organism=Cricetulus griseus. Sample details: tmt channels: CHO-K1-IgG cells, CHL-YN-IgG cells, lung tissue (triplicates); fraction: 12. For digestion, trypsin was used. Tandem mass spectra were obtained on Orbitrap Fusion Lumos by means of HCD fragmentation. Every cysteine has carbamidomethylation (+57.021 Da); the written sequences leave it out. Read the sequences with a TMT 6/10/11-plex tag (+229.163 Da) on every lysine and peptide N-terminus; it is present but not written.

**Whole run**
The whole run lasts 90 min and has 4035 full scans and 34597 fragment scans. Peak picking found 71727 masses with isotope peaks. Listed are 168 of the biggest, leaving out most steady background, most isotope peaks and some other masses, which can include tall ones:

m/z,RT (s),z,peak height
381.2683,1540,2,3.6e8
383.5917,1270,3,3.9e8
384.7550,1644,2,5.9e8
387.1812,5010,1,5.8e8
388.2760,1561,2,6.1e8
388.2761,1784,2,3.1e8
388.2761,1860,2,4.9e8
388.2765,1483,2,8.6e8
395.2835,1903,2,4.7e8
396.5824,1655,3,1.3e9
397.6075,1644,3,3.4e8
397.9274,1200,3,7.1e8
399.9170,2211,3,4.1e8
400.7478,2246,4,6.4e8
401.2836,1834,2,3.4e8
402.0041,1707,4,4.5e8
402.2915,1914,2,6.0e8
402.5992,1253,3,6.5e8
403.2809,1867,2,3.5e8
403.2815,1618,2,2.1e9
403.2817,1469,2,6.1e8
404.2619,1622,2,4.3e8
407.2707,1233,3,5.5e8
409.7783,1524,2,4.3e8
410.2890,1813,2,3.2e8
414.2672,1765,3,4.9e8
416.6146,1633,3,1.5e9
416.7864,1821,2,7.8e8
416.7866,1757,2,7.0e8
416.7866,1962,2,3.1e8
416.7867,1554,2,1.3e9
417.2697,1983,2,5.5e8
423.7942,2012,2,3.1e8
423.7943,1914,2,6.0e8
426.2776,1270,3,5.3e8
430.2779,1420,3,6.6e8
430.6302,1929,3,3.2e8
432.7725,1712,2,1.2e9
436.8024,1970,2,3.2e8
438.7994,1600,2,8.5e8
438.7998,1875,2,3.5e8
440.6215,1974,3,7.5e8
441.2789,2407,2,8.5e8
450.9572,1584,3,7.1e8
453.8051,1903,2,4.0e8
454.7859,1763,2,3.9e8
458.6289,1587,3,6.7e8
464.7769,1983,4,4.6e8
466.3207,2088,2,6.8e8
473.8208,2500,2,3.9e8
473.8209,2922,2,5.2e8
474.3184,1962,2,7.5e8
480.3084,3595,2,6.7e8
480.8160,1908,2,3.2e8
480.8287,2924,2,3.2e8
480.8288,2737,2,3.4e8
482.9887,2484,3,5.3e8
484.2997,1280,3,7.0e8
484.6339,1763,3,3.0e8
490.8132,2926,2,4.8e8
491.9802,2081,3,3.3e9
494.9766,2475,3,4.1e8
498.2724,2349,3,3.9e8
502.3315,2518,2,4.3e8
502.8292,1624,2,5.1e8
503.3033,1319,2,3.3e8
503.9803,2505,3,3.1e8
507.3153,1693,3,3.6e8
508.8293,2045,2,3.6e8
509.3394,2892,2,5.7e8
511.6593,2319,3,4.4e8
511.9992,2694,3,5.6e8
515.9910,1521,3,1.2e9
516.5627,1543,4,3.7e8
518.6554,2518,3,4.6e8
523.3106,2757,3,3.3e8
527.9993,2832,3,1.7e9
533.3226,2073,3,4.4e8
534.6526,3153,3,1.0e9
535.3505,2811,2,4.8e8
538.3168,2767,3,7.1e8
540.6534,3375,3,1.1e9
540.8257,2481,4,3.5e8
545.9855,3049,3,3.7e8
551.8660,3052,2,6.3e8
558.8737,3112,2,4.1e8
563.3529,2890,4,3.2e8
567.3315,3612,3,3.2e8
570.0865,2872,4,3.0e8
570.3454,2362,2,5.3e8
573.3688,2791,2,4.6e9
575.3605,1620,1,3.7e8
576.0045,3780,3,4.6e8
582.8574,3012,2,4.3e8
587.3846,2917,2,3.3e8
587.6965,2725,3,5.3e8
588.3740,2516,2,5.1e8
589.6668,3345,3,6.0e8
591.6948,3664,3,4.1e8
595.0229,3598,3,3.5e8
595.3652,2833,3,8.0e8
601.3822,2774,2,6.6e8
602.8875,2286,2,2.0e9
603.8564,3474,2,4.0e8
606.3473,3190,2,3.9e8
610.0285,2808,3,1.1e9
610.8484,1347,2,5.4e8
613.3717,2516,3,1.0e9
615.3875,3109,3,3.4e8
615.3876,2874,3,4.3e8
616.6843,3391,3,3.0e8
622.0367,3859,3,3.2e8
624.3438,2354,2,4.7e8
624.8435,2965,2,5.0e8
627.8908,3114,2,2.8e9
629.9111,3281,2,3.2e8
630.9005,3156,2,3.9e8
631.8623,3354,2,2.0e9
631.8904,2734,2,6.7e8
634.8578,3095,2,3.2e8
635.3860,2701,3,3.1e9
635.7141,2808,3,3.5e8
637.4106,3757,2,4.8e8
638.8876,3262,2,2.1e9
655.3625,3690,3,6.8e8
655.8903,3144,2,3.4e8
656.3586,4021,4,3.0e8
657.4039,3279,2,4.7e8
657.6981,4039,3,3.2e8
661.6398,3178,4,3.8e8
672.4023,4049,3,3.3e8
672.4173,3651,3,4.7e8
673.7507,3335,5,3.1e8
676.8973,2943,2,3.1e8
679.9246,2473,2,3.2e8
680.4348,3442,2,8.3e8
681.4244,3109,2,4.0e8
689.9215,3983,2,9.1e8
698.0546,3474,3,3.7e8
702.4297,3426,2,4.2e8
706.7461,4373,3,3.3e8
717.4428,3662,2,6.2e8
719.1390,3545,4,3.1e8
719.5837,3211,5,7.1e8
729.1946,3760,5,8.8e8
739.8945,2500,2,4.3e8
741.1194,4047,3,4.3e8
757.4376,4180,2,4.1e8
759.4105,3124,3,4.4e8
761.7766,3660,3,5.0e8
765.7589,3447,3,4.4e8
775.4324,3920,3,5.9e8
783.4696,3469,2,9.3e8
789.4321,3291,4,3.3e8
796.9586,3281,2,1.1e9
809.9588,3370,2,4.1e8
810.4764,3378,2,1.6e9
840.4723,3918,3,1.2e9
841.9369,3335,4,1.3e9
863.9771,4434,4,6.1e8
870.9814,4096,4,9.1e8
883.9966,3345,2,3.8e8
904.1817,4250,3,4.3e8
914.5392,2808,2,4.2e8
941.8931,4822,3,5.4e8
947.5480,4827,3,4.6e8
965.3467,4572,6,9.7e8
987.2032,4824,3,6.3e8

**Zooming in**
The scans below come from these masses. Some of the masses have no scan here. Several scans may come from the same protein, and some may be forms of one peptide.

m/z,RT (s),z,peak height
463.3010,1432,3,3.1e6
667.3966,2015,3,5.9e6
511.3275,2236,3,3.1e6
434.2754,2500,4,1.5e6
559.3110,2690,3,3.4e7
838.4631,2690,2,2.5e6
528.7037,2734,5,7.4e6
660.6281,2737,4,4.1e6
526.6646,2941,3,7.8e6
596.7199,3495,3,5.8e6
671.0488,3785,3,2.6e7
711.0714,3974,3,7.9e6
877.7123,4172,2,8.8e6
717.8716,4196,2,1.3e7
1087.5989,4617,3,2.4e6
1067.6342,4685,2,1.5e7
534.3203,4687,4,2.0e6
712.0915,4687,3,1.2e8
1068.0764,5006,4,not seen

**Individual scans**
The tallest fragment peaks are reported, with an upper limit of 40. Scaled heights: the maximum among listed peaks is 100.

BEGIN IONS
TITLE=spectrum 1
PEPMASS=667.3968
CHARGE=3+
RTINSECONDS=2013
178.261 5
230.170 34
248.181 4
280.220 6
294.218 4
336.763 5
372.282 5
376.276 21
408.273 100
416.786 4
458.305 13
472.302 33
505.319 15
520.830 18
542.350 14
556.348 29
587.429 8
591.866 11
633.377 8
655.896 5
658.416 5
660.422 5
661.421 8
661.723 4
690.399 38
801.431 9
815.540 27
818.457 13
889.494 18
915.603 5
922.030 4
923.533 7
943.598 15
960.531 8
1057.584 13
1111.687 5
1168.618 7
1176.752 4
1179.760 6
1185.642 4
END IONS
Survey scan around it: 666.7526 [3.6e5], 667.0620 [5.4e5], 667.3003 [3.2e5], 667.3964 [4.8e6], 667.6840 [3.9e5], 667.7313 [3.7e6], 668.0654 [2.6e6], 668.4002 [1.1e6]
Peptide: KLDQPAAQGQEK
Confidence in the match: 0.99
Close rivals: none
Peaks accounted for:
408.273  b3^2
690.399  y4
230.170  cleaved tag
472.302  b4^2
556.348  b6^2
815.540  b3
376.276  y1
520.830  b5^2
889.494  y6
943.598  b4
505.319  y2
1057.584  y8
818.457  y5
591.866  b7^2
801.431  y5-NH3
633.377  y3
587.429  b1
960.531  y7
1168.618  y9-NH3
655.896  b8^2
1111.687  b6
915.603  a4
294.218  b1^2
661.723  parent-NH3^3
1185.642  y9

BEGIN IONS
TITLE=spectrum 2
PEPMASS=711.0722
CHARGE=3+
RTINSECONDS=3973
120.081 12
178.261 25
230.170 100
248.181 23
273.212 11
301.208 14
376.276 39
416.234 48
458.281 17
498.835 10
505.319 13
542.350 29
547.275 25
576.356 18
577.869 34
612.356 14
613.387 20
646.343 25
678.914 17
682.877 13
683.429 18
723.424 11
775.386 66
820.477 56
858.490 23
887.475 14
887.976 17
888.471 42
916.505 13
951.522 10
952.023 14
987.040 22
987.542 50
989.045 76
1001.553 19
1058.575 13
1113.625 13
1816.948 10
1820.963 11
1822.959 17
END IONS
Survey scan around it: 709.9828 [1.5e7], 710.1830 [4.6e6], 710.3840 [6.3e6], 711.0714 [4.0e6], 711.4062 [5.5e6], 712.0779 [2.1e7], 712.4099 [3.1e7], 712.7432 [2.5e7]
Peptide: ADMVELLGPRPFAEK
Confidence in the match: 0.99
Close rivals: none
Peaks accounted for:
230.170  cleaved tag
775.386  b5
820.477  y5
416.234  b2
888.471  b6
376.276  y1
646.343  b4
547.275  b3
858.490  y13^2
1001.553  b7
576.356  y3
678.914  y10^2
301.208  b1
1113.625  y8-NH3
1058.575  b8
505.319  y2
120.081  immonium F
273.212  a1
723.424  y4

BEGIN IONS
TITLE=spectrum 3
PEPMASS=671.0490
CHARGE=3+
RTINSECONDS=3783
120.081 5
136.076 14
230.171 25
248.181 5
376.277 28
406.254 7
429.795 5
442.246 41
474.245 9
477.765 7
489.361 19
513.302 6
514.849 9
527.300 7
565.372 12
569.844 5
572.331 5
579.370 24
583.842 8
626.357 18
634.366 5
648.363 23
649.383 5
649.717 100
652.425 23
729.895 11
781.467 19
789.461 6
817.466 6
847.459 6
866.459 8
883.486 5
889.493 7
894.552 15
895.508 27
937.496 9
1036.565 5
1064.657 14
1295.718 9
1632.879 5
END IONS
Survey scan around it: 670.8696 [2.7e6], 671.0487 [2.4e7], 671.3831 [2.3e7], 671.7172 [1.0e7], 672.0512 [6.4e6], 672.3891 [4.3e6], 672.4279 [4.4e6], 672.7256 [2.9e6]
Peptide: GM[Oxidation]LREDAVLEYLK
Confidence in the match: 0.99
Close rivals: none
Peaks accounted for:
649.717  parent-CH4SO^3
376.277  y1
230.171  cleaved tag
652.425  y3
489.361  y2
781.467  y4
894.552  y5
1064.657  y7
136.076  immonium Y
474.245  b6^2
1295.718  b10-CH4SO
789.461  y11^2
883.486  b6-CH4SO

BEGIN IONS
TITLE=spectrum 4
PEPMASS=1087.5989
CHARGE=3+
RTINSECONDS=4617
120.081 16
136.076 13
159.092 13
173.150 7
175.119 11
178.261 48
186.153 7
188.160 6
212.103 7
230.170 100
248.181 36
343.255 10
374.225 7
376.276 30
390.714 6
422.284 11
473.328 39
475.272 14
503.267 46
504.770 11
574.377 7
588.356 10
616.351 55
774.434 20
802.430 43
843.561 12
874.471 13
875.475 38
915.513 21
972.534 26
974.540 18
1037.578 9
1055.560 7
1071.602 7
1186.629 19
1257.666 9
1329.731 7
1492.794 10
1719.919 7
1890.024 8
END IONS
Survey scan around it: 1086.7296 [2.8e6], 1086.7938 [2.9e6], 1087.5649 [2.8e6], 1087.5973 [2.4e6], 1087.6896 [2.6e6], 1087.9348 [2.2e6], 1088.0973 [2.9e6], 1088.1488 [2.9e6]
Peptide: GSELWLGVDALGLNIYEQNDRLTPK with an M+1 precursor
Confidence in the match: 0.99
Close rivals: none
Peaks accounted for:
230.170  cleaved tag
616.351  b4
503.267  b3
802.430  b5
473.328  y2
376.276  y1
972.534  b7
915.513  b6
774.434  a5
1186.629  b9
475.272  a3
136.076  immonium Y
159.092  immonium W
843.561  y5
422.284  y5^2
588.356  a4
1492.794  y10
1257.666  b10
1037.578  y16^2
1890.024  y14
1719.919  y12
574.377  y3
1071.602  b8
374.225  b2
1329.731  y9

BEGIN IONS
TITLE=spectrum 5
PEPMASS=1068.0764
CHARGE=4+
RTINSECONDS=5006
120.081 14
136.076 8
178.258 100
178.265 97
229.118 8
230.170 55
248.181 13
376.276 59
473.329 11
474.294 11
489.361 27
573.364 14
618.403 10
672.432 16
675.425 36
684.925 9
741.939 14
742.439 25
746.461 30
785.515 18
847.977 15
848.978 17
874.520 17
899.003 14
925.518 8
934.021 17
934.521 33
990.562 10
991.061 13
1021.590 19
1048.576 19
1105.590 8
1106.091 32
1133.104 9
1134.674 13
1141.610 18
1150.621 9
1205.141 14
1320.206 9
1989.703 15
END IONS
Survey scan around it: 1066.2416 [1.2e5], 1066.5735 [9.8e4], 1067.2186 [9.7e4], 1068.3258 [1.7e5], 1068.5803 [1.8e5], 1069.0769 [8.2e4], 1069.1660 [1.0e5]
Peptide: MLVVLLQANRDPDTAIDDAQVELDAQALFQAGELK
Confidence in the match: 0.99
Close rivals: none
Peaks accounted for:
376.276  y1
230.170  cleaved tag
675.425  y4
934.521  b15^2 iso1
746.461  y5
489.361  y2
1021.590  y7
785.515  b5
874.520  y6
934.021  b15^2
672.432  b4
847.977  b13^2
573.364  b3
1205.141  b20^2
741.939  b11^2
120.081  immonium F
991.061  b16^2 iso1
1134.674  y8
474.294  b2
618.403  y3
990.562  b16^2
1105.590  b18^2
229.118  int ID

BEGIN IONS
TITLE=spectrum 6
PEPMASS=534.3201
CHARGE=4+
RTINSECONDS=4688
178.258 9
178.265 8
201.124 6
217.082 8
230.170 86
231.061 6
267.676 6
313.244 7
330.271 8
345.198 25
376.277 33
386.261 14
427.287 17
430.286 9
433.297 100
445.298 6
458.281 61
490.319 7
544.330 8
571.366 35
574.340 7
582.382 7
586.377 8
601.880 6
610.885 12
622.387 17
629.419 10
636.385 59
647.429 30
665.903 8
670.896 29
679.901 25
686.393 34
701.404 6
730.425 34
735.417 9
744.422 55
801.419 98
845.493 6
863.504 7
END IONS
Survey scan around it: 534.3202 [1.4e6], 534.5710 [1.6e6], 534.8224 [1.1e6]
Peptide: DLLDDLKSELTGK
Confidence in the match: 0.99
Close rivals: none
Peaks accounted for:
433.297  y2
801.419  b5
230.170  cleaved tag
458.281  b2
636.385  b7^2
744.422  b9^2
571.366  b3
686.393  b4
376.277  y1
647.429  y4
670.896  b8-H2O^2
345.198  b1
679.901  b8^2
427.287  int KS-H2O
610.885  y7^2
629.419  y4-H2O
735.417  b9-H2O^2
430.286  a2
586.377  int DLK
217.082  int SE
863.504  y6
574.340  int KSE
601.880  y7-H2O^2
267.676  y3^2
231.061  int DD
445.298  int KS
701.404  int DDLK
845.493  y6-H2O

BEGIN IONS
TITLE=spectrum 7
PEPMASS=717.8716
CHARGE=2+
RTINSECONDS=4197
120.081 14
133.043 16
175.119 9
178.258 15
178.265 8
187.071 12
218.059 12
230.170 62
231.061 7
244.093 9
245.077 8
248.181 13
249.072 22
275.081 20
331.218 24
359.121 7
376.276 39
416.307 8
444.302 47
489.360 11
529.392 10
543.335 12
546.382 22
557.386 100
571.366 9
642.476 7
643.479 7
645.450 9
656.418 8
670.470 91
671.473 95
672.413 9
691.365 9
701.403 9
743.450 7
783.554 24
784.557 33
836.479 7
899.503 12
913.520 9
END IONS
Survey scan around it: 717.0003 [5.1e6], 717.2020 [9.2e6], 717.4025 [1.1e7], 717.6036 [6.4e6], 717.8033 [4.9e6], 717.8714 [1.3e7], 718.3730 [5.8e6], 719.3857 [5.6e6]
Peptide: TLLLLCGGEDD
Confidence in the match: 0.99
Close rivals: none
Peaks accounted for:
557.386  b3
670.470  b4
230.170  cleaved tag
444.302  b2
783.554  b5
331.218  b1
249.072  y2
275.081  int CGG
133.043  immonium C(cam)
529.392  a3
244.093  int GGE
416.307  a2
231.061  y2-H2O
642.476  a4
359.121  int GGED

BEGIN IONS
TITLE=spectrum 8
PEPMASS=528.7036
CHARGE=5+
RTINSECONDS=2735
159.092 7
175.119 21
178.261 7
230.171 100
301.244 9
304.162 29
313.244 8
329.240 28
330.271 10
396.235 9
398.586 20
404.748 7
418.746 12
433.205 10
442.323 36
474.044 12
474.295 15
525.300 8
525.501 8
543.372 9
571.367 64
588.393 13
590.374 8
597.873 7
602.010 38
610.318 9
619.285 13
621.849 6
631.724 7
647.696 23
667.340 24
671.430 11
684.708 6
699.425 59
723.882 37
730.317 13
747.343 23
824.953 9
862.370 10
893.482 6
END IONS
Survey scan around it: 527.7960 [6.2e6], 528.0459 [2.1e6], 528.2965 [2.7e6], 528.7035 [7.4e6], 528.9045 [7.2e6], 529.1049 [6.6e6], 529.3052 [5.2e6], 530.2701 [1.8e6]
Peptide: VLEQHKLNKDQWEER
Confidence in the match: 0.99
Close rivals: none
Peaks accounted for:
230.171  cleaved tag
571.367  b3
699.425  b4
602.010  y10^3
723.882  y9^2
442.323  b2
304.162  y2
329.240  b1
667.340  y8^2
647.696  y11^3
747.343  y5
175.119  y1
398.586  b6^3
474.295  b8^3
730.317  y5-NH3
619.285  y4
418.746  b5^2
671.430  a4
433.205  y3
862.370  y6
610.318  y7^2
543.372  a3
301.244  a1
525.501  parent-NH3^5 iso1
525.300  parent-NH3^5
631.724  b10^3
159.092  immonium W

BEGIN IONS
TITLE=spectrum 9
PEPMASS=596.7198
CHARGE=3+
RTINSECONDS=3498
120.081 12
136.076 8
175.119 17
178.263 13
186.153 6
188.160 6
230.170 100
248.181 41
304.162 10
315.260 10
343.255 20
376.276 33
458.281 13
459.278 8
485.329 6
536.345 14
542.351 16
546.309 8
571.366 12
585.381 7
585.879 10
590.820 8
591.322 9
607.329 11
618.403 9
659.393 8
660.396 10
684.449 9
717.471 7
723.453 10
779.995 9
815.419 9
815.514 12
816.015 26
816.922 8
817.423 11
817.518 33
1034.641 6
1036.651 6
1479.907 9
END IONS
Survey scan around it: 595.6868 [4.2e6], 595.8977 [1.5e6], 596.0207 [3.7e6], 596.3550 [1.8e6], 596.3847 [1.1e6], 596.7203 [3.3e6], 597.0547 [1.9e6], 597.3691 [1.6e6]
Peptide: LLEKEVLEK
Confidence in the match: 0.99
Close rivals: none
Peaks accounted for:
230.170  cleaved tag
376.276  y1
343.255  b1
536.345  b5^2
315.260  a1
723.453  y8^2
585.879  b6^2
618.403  y3
585.381  b3
717.471  y4

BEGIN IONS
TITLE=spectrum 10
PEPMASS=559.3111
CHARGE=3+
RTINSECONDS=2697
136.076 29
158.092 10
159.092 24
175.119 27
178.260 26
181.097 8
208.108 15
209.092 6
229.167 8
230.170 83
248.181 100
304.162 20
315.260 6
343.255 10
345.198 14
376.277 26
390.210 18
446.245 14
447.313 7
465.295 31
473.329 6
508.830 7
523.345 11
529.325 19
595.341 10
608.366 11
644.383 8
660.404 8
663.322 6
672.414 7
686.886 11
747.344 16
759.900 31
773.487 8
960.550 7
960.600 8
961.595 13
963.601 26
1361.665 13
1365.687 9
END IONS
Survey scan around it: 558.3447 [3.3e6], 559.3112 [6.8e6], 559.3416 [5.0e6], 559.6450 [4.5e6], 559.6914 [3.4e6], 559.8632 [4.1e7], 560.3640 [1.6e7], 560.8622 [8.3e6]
Relative to scan 8, the neutral mass is about 963.57 Da lighter. The peaks in common include scan 8's y1, y2 and y5.
Peptide: LNKDQWEER
Confidence in the match: 0.99
Close rivals: none
Peaks accounted for:
230.170  cleaved tag
465.295  b4^2
175.119  y1
159.092  immonium W
304.162  y2
529.325  b5^2
747.344  y5
686.886  b7^2
343.255  b1
158.092  y1-NH3
315.260  a1

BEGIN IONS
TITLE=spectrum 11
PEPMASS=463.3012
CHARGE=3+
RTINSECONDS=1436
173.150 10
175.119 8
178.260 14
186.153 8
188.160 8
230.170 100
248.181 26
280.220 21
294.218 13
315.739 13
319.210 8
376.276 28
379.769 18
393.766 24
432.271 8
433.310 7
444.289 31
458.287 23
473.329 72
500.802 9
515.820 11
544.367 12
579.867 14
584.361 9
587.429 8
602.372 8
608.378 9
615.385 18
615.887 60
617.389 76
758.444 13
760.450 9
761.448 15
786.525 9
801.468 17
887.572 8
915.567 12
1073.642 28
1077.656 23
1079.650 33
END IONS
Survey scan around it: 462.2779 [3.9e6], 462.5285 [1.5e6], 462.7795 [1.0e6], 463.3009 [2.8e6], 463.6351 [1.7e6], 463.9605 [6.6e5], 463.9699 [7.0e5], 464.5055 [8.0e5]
Peptide: KAAGEPK
Confidence in the match: 0.55
Close rivals: AKAGEPK (prob. 0.20)
Two adjacent residues could be the other way round.
Fragments explained for the leading candidate:
230.170  cleaved tag
473.329  y2
376.276  y1
393.766  b4^2
458.287  b5^2
801.468  y6
294.218  b1^2
915.567  b5
584.361  y3-H2O
786.525  b4
887.572  a5
602.372  y3
587.429  b1

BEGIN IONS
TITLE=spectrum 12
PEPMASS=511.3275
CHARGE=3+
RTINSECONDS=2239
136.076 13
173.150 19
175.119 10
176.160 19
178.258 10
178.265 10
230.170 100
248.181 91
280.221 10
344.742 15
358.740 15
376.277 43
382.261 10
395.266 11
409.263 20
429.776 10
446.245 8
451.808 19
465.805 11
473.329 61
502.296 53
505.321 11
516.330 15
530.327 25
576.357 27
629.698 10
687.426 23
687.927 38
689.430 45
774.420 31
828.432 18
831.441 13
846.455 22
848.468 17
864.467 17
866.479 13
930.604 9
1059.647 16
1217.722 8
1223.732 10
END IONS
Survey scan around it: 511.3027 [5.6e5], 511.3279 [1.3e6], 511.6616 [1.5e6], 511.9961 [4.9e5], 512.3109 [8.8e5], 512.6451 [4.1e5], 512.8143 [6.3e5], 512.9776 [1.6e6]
Peptide: KETLEPK
Confidence in the match: 0.99
Close rivals: none
Peaks accounted for:
230.170  cleaved tag
473.329  y2
376.277  y1
530.327  b5^2
409.263  b3^2
1059.647  b5
358.740  b2^2
505.321  parent-H2O^3
465.805  b4^2
930.604  b4

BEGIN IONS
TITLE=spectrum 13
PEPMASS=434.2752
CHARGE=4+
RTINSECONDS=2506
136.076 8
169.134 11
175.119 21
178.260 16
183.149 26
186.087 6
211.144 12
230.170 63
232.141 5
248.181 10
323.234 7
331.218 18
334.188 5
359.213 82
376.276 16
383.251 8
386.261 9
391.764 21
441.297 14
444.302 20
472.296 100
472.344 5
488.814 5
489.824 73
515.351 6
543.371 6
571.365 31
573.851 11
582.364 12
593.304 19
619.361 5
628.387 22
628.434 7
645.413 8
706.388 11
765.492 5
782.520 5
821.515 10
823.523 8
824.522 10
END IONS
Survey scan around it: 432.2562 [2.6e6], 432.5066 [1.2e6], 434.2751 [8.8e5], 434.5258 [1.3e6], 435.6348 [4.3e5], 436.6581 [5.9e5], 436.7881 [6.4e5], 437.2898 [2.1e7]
Peptide: ELVGQPVHLKR
Confidence in the match: 0.99
Close rivals: none
Peaks accounted for:
472.296  b2
359.213  b1
489.824  y6^2
230.170  cleaved tag
571.365  b3
628.387  b4
391.764  y4^2
175.119  y1
444.302  a2
331.218  a1
441.297  y5^2
582.364  y8^2
573.851  y8-NH3^2
383.251  y4-NH3^2
323.234  y3^2
628.434  y3-NH3
186.087  int GQ
515.351  y2-NH3
543.371  a3
334.188  int PVH
782.520  y4
765.492  y4-NH3

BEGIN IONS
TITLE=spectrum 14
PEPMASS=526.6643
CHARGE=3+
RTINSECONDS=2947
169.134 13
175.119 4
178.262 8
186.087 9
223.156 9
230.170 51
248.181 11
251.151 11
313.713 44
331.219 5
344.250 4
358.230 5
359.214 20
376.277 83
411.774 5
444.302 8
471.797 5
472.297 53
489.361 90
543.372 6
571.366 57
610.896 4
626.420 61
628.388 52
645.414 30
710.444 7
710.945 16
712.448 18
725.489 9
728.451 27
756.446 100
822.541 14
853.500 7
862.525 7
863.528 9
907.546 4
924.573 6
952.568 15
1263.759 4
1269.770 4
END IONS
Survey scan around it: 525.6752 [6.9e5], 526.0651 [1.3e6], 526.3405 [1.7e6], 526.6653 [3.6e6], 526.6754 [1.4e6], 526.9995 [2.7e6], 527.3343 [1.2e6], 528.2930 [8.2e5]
Against scan 13, the neutral mass is about 156.10 Da lighter. Recurring here: scan 13's b1, b2, b3 and b4. Shifted by that mass, divided by the ion's charge: scan 13's y4 to 626.420 (y3 here), y4^2 to 313.713 (y3^2 here), y6^2 to 411.774 (y5^2 here).
Peptide: ELVGQPVHLK
Confidence in the match: 0.99
Close rivals: none
Peaks accounted for:
756.446  b5
489.361  y2
376.277  y1
626.420  y3
571.366  b3
472.297  b2
628.388  b4
230.170  cleaved tag
313.713  y3^2
728.451  a5
359.214  b1
952.568  b7
822.541  y5
251.151  int HL
223.156  int HL-CO
186.087  int GQ
725.489  y4
444.302  a2
853.500  b6
543.372  a3
924.573  a7
331.219  a1
411.774  y5^2

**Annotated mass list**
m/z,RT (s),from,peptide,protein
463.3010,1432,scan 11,KAAGEPK (uncertain),-
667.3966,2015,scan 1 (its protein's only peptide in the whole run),KLDQPAAQGQEK,Dhx37 (rests on one peptide)
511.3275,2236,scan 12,KETLEPK,AFG3-like protein 1 (A0A061IEV7)
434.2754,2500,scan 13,ELVGQPVHLKR,Calpain-1 catalytic subunit (G3ILW1)
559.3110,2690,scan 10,LNKDQWEER,Msn
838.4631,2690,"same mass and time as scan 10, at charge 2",LNKDQWEER,Msn
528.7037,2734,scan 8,VLEQHKLNKDQWEER,Msn
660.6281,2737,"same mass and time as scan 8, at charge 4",VLEQHKLNKDQWEER,Msn
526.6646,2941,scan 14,ELVGQPVHLK,Calpain-1 catalytic subunit (G3ILW1)
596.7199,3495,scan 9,LLEKEVLEK,AFG3-like protein 1 (A0A061IEV7)
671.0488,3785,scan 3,GM[Oxidation]LREDAVLEYLK,Msn
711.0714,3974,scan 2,ADMVELLGPRPFAEK,AFG3-like protein 1 (A0A061IEV7)
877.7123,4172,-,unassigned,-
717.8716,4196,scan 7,TLLLLCGGEDD,Annexin (A0A061IML2)
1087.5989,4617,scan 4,GSELWLGVDALGLNIYEQNDRLTPK with an M+1 precursor,Msn
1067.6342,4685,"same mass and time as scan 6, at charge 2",DLLDDLKSELTGK,Annexin (A0A061IML2)
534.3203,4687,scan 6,DLLDDLKSELTGK,Annexin (A0A061IML2)
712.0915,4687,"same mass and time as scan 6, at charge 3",DLLDDLKSELTGK,Annexin (A0A061IML2)
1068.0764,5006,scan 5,MLVVLLQANRDPDTAIDDAQVELDAQALFQAGELK,Annexin (A0A061IML2)

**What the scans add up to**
- Scans 2, 9 and 12: 3 peptides of AFG3-like protein 1 (H671_3g8729, A0A061IEV7). These scans cover residues 97-103 and 727-750 of its 794 residues.
- Scans 3, 4, 8 and 10: 4 peptides of Moesin (Msn, A0A8C2N5H4). These scans cover residues 157-171, 181-193 and 213-237 of its 577 residues.
- Scans 5, 6 and 7: 3 peptides of Annexin (H671_1g1311, A0A061IML2). These scans cover residues 208-220, 296-330 and 455-465 of its 465 residues.
- Scans 13 and 14: 2 peptides of Calpain-1 catalytic subunit (I79_024883, G3ILW1). These scans cover residues 451-461 of its 740 residues.